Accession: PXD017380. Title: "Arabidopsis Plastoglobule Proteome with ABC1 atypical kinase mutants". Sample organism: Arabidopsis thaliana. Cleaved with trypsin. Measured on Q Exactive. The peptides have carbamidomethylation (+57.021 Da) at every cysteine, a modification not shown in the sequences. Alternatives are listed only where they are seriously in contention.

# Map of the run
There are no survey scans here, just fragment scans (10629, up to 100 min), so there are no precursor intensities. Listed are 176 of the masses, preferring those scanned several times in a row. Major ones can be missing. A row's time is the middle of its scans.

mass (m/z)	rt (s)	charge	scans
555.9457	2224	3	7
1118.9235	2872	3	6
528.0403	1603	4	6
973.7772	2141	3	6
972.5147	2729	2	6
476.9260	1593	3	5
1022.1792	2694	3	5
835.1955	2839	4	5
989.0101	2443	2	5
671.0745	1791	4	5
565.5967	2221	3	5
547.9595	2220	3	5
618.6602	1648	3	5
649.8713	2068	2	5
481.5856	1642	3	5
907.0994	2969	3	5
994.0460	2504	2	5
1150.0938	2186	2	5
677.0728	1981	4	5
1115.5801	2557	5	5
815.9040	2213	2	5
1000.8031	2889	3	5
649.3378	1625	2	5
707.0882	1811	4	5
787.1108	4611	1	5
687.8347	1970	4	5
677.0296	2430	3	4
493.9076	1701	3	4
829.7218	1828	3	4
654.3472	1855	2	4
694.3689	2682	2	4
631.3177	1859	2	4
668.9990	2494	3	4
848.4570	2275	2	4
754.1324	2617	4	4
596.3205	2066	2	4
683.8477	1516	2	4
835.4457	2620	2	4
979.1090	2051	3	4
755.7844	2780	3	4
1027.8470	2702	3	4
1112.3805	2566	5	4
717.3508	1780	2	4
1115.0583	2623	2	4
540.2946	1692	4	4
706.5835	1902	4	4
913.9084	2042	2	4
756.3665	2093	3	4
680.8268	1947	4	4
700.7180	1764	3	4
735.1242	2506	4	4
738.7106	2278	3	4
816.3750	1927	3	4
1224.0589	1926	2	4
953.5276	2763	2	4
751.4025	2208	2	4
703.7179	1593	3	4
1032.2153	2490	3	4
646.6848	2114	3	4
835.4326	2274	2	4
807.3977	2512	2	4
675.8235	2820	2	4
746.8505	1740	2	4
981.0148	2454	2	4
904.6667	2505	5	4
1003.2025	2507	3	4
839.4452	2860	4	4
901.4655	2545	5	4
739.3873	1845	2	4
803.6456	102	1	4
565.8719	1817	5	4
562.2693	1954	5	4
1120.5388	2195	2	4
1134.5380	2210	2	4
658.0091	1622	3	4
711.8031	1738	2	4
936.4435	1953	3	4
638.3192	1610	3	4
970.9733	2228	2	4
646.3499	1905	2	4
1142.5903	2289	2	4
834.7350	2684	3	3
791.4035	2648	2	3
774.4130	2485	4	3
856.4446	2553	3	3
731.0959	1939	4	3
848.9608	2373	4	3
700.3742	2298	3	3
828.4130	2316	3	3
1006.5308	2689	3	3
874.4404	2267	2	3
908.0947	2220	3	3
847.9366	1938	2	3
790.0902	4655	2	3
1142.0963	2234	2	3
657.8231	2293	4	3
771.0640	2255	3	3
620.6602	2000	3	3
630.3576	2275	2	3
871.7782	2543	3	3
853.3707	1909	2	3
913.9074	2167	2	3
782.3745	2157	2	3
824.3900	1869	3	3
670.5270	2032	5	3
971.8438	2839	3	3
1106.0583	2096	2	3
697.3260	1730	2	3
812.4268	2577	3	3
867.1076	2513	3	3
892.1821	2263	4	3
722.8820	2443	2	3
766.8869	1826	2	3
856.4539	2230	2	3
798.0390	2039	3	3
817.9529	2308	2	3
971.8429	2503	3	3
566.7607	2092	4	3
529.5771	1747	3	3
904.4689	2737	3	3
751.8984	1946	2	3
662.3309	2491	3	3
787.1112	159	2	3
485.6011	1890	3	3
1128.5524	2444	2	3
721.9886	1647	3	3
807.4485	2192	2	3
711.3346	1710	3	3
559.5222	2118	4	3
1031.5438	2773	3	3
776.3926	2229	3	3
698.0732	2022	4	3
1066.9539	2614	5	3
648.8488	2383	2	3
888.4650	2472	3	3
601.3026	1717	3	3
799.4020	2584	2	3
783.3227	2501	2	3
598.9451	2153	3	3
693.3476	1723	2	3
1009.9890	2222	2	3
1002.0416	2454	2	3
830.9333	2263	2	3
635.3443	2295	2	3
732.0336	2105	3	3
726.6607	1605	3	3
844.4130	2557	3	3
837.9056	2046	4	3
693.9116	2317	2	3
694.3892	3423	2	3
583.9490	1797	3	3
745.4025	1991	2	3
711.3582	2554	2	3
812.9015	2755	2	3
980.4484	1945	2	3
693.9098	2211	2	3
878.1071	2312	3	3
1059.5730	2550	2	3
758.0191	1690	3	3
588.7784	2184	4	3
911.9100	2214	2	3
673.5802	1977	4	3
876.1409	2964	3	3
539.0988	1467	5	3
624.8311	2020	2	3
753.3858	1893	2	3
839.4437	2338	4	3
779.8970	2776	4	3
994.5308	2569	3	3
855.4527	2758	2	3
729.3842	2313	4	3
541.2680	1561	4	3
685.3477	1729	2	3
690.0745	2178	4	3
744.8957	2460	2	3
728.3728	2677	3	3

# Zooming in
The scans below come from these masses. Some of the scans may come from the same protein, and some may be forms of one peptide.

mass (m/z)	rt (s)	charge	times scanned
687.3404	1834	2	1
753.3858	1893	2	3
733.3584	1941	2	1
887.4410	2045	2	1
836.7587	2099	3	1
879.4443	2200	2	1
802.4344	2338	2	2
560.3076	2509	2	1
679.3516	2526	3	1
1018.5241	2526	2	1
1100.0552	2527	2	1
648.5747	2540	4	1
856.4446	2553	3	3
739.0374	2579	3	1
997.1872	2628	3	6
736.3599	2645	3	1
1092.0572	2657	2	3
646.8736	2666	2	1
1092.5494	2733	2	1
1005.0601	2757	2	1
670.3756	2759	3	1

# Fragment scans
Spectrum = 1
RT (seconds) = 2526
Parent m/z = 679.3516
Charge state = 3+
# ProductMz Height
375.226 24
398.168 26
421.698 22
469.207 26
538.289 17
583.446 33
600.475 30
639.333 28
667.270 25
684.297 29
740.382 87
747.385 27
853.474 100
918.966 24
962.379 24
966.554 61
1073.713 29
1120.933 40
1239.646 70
Putative peptide: SLPADNAQSWLLTTYLDK
Probability correct: 0.90
From: Probable plastid-lipid-associated protein 2, chloroplastic (PAP2, O49629)
Matched peaks: 853.474 (y7), 740.382 (y6), 1239.646 (y10), 966.554 (y8), 639.333 (y5), 398.168 (PADN internal), 469.207 (PADNA internal), 375.226 (y3), 538.289 (y4)

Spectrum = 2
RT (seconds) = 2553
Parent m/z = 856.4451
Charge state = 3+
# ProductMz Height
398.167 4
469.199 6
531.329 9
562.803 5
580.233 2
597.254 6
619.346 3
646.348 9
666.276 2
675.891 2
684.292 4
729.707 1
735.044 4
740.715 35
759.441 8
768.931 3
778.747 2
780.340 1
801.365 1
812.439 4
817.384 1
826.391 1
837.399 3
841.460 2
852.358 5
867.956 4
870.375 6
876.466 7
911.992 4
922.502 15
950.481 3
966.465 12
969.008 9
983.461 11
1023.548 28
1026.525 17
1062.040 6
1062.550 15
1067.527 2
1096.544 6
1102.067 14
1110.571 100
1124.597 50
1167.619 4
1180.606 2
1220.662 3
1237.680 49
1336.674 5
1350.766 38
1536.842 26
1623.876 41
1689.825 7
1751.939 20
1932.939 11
Putative peptide: FSLPADNAQSWLLTTYLDKDIR
Probability correct: 0.99
From: Probable plastid-lipid-associated protein 2, chloroplastic (PAP2, O49629)
Matched peaks: 1110.571 (y19++), 1124.597 (y9), 1237.680 (y10), 1623.876 (y13), 1350.766 (y11), 740.715 (y19+++), 1023.548 (y8), 1536.842 (y12), 1751.939 (y14), 1026.525 (y17++), 922.502 (y7), 1102.067 (y19-NH3++), 969.008 (y16++), 646.348 (y5), 531.329 (y4), 759.441 (y6), 876.466 (y14++), 1062.040 (y18++), 562.803 (y9++), 812.439 (y13++), 911.992 (y15++), 398.167 (PADN internal), 867.956 (y14-NH3++), 619.346 (y10++), 768.931 (y12++), 1220.662 (y10-NH3), 675.891 (y11++)

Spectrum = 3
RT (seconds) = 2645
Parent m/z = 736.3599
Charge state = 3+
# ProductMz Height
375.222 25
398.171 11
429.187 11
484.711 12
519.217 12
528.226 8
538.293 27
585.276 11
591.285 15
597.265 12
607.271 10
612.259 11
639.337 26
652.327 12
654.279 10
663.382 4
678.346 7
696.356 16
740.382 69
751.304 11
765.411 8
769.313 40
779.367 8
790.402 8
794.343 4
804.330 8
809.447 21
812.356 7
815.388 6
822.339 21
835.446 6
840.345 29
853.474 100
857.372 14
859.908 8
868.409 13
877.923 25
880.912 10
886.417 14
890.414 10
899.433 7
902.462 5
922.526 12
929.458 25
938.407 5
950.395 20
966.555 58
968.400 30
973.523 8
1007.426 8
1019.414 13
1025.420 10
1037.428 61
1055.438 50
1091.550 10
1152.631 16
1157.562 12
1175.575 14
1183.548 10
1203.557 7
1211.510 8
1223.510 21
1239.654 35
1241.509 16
Relative to scan 1, this peptide measures about 171.02 Da heavier. Recurring here: scan 1's y3, y4, y5, y6, y7, y8 and y10.
Putative peptide: FSLPADNAQSWLLTTYLDK plus an aluminium ion in place of three protons (+23.958 Da), site not determined
Probability correct: 0.90
From: Probable plastid-lipid-associated protein 2, chloroplastic (PAP2, O49629)
Matched peaks: 853.474 (y7), 740.382 (y6), 1037.428 (b10-H2O), 966.555 (y8), 1055.438 (b10), 769.313 (b7), 1239.654 (y10), 968.400 (b9), 840.345 (b8), 538.293 (y4), 639.337 (y5), 375.222 (y3), 822.339 (b8-H2O), 1223.510 (b11-H2O), 950.395 (b9-H2O), 1152.631 (y9), 1241.509 (b11), 751.304 (b7-H2O), 812.356 (a8), 835.446 (y7-H2O)

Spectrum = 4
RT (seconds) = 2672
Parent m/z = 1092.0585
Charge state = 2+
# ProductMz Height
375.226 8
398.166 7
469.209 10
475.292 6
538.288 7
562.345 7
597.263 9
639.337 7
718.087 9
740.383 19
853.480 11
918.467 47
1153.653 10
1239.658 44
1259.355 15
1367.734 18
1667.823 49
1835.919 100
Relative to scan 3, the neutral mass is about 23.96 Da lighter. Recurring here: scan 3's y3, y4, y5, y6, y7 and y10.
Putative peptide: FSLPADNAQSWLLTTYLDK
Probability correct: 0.99
From: Probable plastid-lipid-associated protein 2, chloroplastic (PAP2, O49629)
Matched peaks: 1835.919 (y16), 1667.823 (y14), 918.467 (y16++), 1239.658 (y10), 740.383 (y6), 1367.734 (y11), 853.480 (y7), 597.263 (PADNAQ internal), 375.226 (y3), 398.166 (PADN internal), 538.288 (y4), 639.337 (y5)

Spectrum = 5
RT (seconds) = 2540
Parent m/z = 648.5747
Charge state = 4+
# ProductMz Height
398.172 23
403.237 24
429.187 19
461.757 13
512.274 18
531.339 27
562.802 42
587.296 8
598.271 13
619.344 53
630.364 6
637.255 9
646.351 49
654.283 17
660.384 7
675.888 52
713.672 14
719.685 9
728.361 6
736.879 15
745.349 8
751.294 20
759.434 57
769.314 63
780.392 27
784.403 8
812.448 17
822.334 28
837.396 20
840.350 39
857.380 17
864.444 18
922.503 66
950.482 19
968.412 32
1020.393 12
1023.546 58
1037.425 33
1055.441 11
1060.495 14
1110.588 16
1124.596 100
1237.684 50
Against scan 2, the neutral mass is about 23.96 Da heavier. Recurring here: that scan's y7, y8, y9, y9++, y10, y10++, y11++ and y13++.
Putative peptide: FSLPADNAQSWLLTTYLDKDIR and an aluminium ion in place of three protons (+23.958 Da), position not fixed by the fragments
Probability correct: 0.90
From: Probable plastid-lipid-associated protein 2, chloroplastic (PAP2, O49629)
Matched peaks: 1124.596 (y9), 922.503 (y7), 769.314 (b7), 1023.546 (y8), 759.434 (y6), 619.344 (y10++), 675.888 (y11++), 1237.684 (y10), 646.351 (y5), 562.802 (y9++), 840.350 (b8), 1037.425 (b10-H2O), 968.412 (b9), 822.334 (b8-H2O), 403.237 (y3), 751.294 (b7-H2O), 512.274 (y8++), 812.448 (y13++), 461.757 (y7++), 1055.441 (b10), 637.255 (b6-H2O)

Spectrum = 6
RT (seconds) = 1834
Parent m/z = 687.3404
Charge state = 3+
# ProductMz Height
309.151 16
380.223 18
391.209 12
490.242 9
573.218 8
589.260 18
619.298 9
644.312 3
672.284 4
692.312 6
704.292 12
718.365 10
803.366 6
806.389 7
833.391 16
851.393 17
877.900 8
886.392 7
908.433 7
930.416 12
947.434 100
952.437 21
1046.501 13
Putative peptide: no reliable match

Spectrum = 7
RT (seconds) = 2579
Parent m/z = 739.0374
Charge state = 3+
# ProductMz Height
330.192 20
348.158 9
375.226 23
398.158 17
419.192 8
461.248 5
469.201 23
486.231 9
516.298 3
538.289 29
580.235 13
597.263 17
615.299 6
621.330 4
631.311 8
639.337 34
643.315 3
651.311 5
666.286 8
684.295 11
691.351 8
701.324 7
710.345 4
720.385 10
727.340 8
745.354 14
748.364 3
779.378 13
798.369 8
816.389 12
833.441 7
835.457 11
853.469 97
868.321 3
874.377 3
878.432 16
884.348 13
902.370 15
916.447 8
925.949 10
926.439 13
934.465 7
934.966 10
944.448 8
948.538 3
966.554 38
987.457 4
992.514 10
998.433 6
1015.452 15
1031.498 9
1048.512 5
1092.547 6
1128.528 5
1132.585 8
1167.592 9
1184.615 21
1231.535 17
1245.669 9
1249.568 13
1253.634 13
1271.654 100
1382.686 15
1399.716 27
Compared with scan 4, the neutral mass is about 31.99 Da heavier. Recurring here: that scan's y3, y4, y5 and y7. Shifted by that mass, divided by the ion's charge: that scan's y10 to 1271.654, y11 to 1399.716, y16++ to 934.465.
Putative peptide: FSLPADNAQSW(diox)LLTTYLDK
Probability correct: 0.90
From: Probable plastid-lipid-associated protein 2, chloroplastic (PAP2, O49629)
Matched peaks: 1271.654 (y10), 853.469 (y7), 966.554 (y8), 639.337 (y5), 538.289 (y4), 1399.716 (y11), 375.226 (y3), 1184.615 (y9), 1231.535 (b11-H2O), 597.263 (PADNAQ internal), 1382.686 (y11-NH3), 745.354 (b7), 926.439 (b9-H2O), 1253.634 (y10-H2O), 816.389 (b8), 835.457 (y7-H2O), 934.966 (y16++ isotope), 925.949 (y16-NH3++), 1167.592 (y9-NH3), 631.311 (b6), 691.351 (y11-H2O++), 944.448 (b9), 419.192 (SW(diox)L internal), 727.340 (b7-H2O), 934.465 (y16++), 621.330 (y5-H2O), 948.538 (y8-H2O)

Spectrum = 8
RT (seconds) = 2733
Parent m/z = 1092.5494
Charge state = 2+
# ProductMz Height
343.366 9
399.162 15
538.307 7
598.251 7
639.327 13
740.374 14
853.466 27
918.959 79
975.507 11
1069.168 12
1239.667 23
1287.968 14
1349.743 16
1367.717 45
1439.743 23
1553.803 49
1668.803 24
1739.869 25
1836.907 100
Putative peptide: FSLPADN(deam)AQSWLLTTYLDK
Probability correct: 0.35
Competing matches: FSLPADNAQ(deam)SWLLTTYLDK (prob. 0.35)
From: Probable plastid-lipid-associated protein 2, chloroplastic (PAP2, O49629), if the peptide is right
Matched peaks (first sequence): 1836.907 (y16), 918.959 (y16++), 1553.803 (y13), 1367.717 (y11), 853.466 (y7), 1739.869 (y15), 1668.803 (y14), 1239.667 (y10), 740.374 (y6), 639.327 (y5), 975.507 (y17++), 598.251 (PADN(deam)AQ internal)

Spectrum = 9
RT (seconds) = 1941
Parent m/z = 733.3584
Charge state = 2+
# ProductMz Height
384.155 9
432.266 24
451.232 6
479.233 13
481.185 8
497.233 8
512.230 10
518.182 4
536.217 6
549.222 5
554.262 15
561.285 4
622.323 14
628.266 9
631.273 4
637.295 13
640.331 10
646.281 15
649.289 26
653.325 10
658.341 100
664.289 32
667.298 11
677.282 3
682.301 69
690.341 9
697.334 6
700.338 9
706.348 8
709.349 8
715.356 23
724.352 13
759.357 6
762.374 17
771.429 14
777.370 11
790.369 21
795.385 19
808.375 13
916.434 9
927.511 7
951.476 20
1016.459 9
Putative peptide: no peptide assigned

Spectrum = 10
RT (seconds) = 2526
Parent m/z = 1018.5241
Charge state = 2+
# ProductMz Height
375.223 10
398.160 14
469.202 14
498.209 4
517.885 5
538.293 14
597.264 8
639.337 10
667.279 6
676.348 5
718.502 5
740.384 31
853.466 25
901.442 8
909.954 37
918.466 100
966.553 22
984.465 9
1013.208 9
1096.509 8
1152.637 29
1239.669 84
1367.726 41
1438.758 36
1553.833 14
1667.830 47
Same neutral mass as scan 1, at another charge and at about the same time. The peaks in common include that scan's y3, y4, y5, y6, y7, y8 and y10.
Putative peptide: SLPADNAQSWLLTTYLDK
Probability correct: 0.99
From: Probable plastid-lipid-associated protein 2, chloroplastic (PAP2, O49629)
Matched peaks: 918.466 (y16++), 1239.669 (y10), 1667.830 (y14), 1367.726 (y11), 909.954 (y16-NH3++), 1438.758 (y12), 740.384 (y6), 1152.637 (y9), 853.466 (y7), 966.553 (y8), 538.293 (y4), 469.202 (PADNA internal), 639.337 (y5), 375.223 (y3), 597.264 (PADNAQ internal)

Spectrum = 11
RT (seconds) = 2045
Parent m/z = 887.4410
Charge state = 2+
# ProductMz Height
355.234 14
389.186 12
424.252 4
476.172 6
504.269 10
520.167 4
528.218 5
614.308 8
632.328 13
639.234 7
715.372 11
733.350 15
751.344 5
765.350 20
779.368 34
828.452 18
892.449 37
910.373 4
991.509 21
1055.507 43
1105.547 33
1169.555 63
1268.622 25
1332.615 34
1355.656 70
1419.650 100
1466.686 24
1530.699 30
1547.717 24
Putative peptide: ILQSYNYLM(ox)QDEIK
Probability correct: 0.99
From: Uncharacterized methyltransferase At2g41040, chloroplastic (At2g41040, Q0WPT7)
Matched peaks: 1419.650 (y11), 1355.656 (y11-CH4SO), 1169.555 (y9), 1055.507 (y8), 892.449 (y7), 779.368 (y6), 1332.615 (y10), 1530.699 (y12-NH3), 1268.622 (y10-CH4SO), 1547.717 (y12), 991.509 (y8-CH4SO), 765.350 (y12-H2O++), 828.452 (y7-CH4SO), 355.234 (b3), 632.328 (y5), 389.186 (LM(ox)Q internal), 504.269 (y4), 614.308 (y5-H2O), 424.252 (b4-H2O)

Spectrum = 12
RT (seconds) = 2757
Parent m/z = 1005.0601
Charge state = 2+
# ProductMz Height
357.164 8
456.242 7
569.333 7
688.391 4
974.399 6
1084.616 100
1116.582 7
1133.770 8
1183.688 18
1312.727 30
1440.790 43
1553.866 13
Putative peptide: VLDQLQEVPIWLELASR
Probability correct: 0.90
From: hypothetical protein (AT9943_LOCUS21293, A0A7G2FDM0)
Matched peaks: 1084.616 (y9), 1440.790 (y12), 1312.727 (y11), 1183.688 (y10), 1553.866 (y13), 456.242 (b4), 569.333 (b5), 688.391 (y6)

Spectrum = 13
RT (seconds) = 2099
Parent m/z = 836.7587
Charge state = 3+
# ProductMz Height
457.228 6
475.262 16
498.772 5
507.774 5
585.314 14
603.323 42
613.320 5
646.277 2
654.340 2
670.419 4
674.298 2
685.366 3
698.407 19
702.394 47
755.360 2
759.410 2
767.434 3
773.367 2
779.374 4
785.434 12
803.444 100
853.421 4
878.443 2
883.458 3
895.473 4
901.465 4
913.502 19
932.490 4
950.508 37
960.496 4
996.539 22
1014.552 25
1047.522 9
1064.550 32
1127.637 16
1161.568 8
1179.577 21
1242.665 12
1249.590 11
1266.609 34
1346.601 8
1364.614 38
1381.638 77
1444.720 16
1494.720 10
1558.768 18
Putative peptide: IKVDEISQTIDSDNFTVQNSVR
Probability correct: 0.99
From: Probable plastid-lipid-associated protein 2, chloroplastic (PAP2, O49629)
Matched peaks: 803.444 (y7), 1381.638 (y12), 702.394 (y6), 603.323 (y5), 1364.614 (y12-NH3), 950.508 (y8), 1266.609 (y11), 1064.550 (y9), 1014.552 (b9), 996.539 (b9-H2O), 1179.577 (y10), 913.502 (b8), 698.407 (b6), 1558.768 (b14), 475.262 (y4), 1127.637 (b10), 1444.720 (b13), 785.434 (b7), 1242.665 (b11), 1249.590 (y11-NH3), 1494.720 (y13), 1047.522 (y9-NH3), 1161.568 (y10-H2O), 457.228 (VDEI internal), 498.772 (b9-H2O++), 613.320 (b11-NH3++), 507.774 (b9++), 853.421 (b15++), 932.490 (y8-H2O), 670.419 (a6), 685.366 (y6-NH3), 767.434 (b7-H2O)

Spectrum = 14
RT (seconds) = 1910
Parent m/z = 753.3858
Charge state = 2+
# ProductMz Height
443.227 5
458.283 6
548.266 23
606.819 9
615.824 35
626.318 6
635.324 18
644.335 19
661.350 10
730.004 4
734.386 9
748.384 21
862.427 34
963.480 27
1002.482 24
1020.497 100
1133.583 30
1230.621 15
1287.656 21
Putative peptide: FAGPLGTNSIS(fo)TNAK
Probability correct: 0.55
Competing matches: FAGPLGTNSIST(fo)NAK (prob. 0.30)
From: Probable plastid-lipid-associated protein 2, chloroplastic (PAP2, O49629)
Matched peaks (first sequence): 1020.497 (y10), 615.824 (y12++), 862.427 (y8), 1133.583 (y11), 963.480 (y9), 1002.482 (y10-H2O), 548.266 (y5), 1287.656 (y13), 748.384 (y7), 644.335 (b7), 635.324 (y13-H2O++), 1230.621 (y12), 661.350 (y6), 606.819 (y12-H2O++), 626.318 (b7-H2O)

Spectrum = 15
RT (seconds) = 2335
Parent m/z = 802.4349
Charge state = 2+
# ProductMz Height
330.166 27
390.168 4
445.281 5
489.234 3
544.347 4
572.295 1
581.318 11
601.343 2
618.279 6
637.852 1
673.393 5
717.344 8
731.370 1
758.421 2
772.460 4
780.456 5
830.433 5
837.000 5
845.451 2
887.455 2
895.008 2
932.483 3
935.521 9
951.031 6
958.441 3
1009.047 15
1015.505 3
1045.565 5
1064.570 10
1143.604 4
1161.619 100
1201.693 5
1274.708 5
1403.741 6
Putative peptide: SIEIPEYVEVLGQK
Probability correct: 0.99
From: Probable plastid-lipid-associated protein 2, chloroplastic (PAP2, O49629)
Matched peaks: 1161.619 (y10), 330.166 (b3), 581.318 (y10++), 1064.570 (y9), 935.521 (y8), 717.344 (PEYVEV internal), 618.279 (PEYVE internal), 1403.741 (y12), 445.281 (y4), 673.393 (y6), 1274.708 (y11), 772.460 (y7), 1143.604 (y10-H2O), 544.347 (y5), 390.168 (PEY internal), 489.234 (PEYV internal), 637.852 (y11++)

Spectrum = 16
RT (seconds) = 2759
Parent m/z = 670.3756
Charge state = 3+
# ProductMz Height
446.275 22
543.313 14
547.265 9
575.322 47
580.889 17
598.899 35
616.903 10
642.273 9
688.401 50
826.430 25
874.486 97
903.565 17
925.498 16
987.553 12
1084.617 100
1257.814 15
Putative peptide: VLDQLQEVPIWLELASR
Probability correct: 0.90
From: hypothetical protein (AT9943_LOCUS21293, A0A7G2FDM0)
Matched peaks: 1084.617 (y9), 874.486 (y7), 688.401 (y6), 575.322 (y5), 826.430 (b7), 446.275 (y4), 925.498 (b8), 987.553 (y8)

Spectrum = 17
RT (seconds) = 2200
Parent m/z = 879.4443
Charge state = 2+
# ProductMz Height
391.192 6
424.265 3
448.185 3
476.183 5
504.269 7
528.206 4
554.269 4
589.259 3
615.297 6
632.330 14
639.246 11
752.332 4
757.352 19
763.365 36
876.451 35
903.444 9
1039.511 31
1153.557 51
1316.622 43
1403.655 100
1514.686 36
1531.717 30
Against scan 11, this peptide measures about 15.99 Da lighter. The peaks in common include scan 11's y4 and y5. Shifted by that mass: that scan's y6 to 763.365, y7 to 876.451, y8 to 1039.511, y9 to 1153.557, y10 to 1316.622.
Putative peptide: ILQSYNYLMQDEIK
Probability correct: 0.99
From: Uncharacterized methyltransferase At2g41040, chloroplastic (At2g41040, Q0WPT7)
Matched peaks: 1403.655 (y11), 1153.557 (y9), 1316.622 (y10), 763.365 (y6), 1514.686 (y12-NH3), 876.451 (y7), 1039.511 (y8), 1531.717 (y12), 757.352 (y12-H2O++), 632.330 (y5), 504.269 (y4), 615.297 (y5-NH3)

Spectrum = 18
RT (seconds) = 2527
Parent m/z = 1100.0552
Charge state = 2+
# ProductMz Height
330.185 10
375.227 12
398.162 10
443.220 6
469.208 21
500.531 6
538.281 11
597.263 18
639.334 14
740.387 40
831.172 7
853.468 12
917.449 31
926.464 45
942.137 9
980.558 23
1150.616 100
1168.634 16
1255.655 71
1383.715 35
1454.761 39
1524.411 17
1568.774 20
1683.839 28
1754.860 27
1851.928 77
Against scan 4, this peptide measures about 15.99 Da heavier. Recurring here: scan 4's y3, y4, y5, y6 and y7. Moved by the same mass, divided by the ion's charge: that scan's y10 to 1255.655, y11 to 1383.715, y14 to 1683.839, y16 to 1851.928, y16++ to 926.464.
Putative peptide: FSLPADNAQSW(ox)LLTTYLDK
Probability correct: 0.75
From: Probable plastid-lipid-associated protein 2, chloroplastic (PAP2, O49629), if the peptide is right
Matched peaks: 1150.616 (y9-H2O), 1851.928 (y16), 1255.655 (y10), 926.464 (y16++), 740.387 (y6), 1454.761 (y12), 1383.715 (y11), 917.449 (y16-H2O++), 1683.839 (y14), 1754.860 (y15), 469.208 (PADNA internal), 1568.774 (y13), 597.263 (PADNAQ internal), 1168.634 (y9), 639.334 (y5), 375.227 (y3), 853.468 (y7), 538.281 (y4), 330.185 (b3-H2O)

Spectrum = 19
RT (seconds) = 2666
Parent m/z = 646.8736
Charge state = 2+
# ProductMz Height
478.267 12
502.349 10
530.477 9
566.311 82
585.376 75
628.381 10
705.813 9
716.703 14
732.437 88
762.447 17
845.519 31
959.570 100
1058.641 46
Putative peptide: SFVNLFPLLSR
Probability correct: 0.99
From: Probable plastid-lipid-associated protein 2, chloroplastic (PAP2, O49629)
Matched peaks: 959.570 (y8), 732.437 (y6), 585.376 (y5), 1058.641 (y9), 845.519 (y7)

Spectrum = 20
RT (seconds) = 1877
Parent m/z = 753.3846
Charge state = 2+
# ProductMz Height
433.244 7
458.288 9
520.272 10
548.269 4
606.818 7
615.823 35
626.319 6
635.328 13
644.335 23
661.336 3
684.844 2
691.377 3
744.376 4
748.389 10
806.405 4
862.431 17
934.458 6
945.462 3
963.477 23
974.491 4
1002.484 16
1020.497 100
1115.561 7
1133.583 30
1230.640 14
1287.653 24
Putative peptide: FAGPLGTNSIS(fo)TNAK
Probability correct: 0.50
Competing matches: FAGPLGTNS(fo)ISTNAK (prob. 0.35)
From: Probable plastid-lipid-associated protein 2, chloroplastic (PAP2, O49629)
Matched peaks (first sequence): 1020.497 (y10), 615.823 (y12++), 1133.583 (y11), 1287.653 (y13), 644.335 (b7), 963.477 (y9), 862.431 (y8), 1002.484 (y10-H2O), 1230.640 (y12), 635.328 (y13-H2O++), 748.389 (y7), 1115.561 (y11-H2O), 433.244 (y4), 606.818 (y12-H2O++), 548.269 (y5), 744.376 (parent-H2O++), 945.462 (y9-H2O)

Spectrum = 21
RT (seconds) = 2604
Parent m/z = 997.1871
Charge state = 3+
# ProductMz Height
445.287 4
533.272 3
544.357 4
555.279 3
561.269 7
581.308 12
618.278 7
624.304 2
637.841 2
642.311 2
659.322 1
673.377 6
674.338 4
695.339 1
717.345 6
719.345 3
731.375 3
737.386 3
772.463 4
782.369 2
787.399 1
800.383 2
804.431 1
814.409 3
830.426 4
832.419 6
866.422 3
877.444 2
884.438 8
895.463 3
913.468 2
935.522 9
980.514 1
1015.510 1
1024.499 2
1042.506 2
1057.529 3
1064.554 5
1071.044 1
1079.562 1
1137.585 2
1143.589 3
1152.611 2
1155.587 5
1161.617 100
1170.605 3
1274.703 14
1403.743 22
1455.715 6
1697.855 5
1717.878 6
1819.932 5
Compared with scan 15, this peptide measures about 1385.68 Da heavier. Recurring here: that scan's y7, y8, y9, y10, y10++, y11, y11++ and y12.
Putative peptide: FEQGVIGTPQLTDSIEIPEYVEVLGQK
Probability correct: 0.99
From: Probable plastid-lipid-associated protein 2, chloroplastic (PAP2, O49629)
Matched peaks: 1161.617 (y10), 1403.743 (y12), 1274.703 (y11), 581.308 (y10++), 935.522 (y8), 561.269 (b5), 618.278 (PEYVE internal), 1455.715 (b14-H2O), 717.345 (PEYVEV internal), 832.419 (b8), 673.377 (y6), 1819.932 (y16), 1064.554 (y9), 1697.855 (b16-H2O), 772.463 (y7), 674.338 (b6), 814.409 (b8-H2O), 1143.589 (y10-H2O), 555.279 (PQLTD internal), 731.375 (b7), 533.272 (a5), 1170.605 (b11), 1057.529 (b10), 642.311 (PQLTDS internal), 1152.611 (b11-H2O), 637.841 (y11++), 1071.044 (y19-NH3++), 1079.562 (y19++)

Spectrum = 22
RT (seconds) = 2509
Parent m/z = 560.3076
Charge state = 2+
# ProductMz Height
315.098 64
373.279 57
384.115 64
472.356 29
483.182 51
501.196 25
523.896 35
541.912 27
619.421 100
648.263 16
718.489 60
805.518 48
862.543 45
Putative peptide: (fo)-GDGGSVFVLIK
Probability correct: 0.90
From: Probable plastid-lipid-associated protein 2, chloroplastic (PAP2, O49629)
Matched peaks: 619.421 (y5), 384.115 (b5-H2O), 315.098 (b4), 718.489 (y6), 373.279 (y3), 483.182 (b6-H2O), 805.518 (y7), 862.543 (y8), 472.356 (y4), 501.196 (b6), 648.263 (b7)

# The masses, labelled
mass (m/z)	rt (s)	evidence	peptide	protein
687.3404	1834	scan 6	unknown	-
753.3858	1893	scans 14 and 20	FAGPLGTNSIS(fo)TNAK (site uncertain)	PAP2
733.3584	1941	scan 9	unknown	-
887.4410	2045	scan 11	ILQSYNYLM(ox)QDEIK	At2g41040
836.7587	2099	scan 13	IKVDEISQTIDSDNFTVQNSVR	PAP2
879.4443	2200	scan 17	ILQSYNYLMQDEIK	At2g41040
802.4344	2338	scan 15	SIEIPEYVEVLGQK	PAP2
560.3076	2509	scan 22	(fo)-GDGGSVFVLIK	PAP2
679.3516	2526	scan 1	SLPADNAQSWLLTTYLDK	PAP2
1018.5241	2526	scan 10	SLPADNAQSWLLTTYLDK	PAP2
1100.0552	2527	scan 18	FSLPADNAQSW(ox)LLTTYLDK (uncertain)	PAP2, if the peptide is right
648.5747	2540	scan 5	FSLPADNAQSWLLTTYLDKDIR and an aluminium ion in place of three protons (+23.958 Da), position not fixed by the fragments	PAP2
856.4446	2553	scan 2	FSLPADNAQSWLLTTYLDKDIR	PAP2
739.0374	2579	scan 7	FSLPADNAQSW(diox)LLTTYLDK	PAP2
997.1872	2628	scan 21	FEQGVIGTPQLTDSIEIPEYVEVLGQK	PAP2
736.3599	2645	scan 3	FSLPADNAQSWLLTTYLDK, carrying an aluminium ion in place of three protons (+23.958 Da) at an undetermined site	PAP2
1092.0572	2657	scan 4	FSLPADNAQSWLLTTYLDK	PAP2
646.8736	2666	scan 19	SFVNLFPLLSR	PAP2
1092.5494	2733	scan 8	FSLPADN(deam)AQSWLLTTYLDK (only a guess)	PAP2, if the peptide is right
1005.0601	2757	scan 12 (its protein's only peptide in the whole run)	VLDQLQEVPIWLELASR	hypothetical protein (A0A7G2FDM0) (rests on one peptide)
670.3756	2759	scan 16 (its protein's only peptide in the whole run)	VLDQLQEVPIWLELASR	hypothetical protein (A0A7G2FDM0) (rests on one peptide)

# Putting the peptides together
- Scans 1, 2, 3, 4, 5, 7, 10, 13, 14, 15, 19, 20, 21 and 22: 9 peptides of Probable plastid-lipid-associated protein 2, chloroplastic (PAP2, O49629). These scans cover residues 144-154, 160-196, 209-235, 267-288 and 292-302 of its 310 residues. Scans 8 and 18 may belong here too.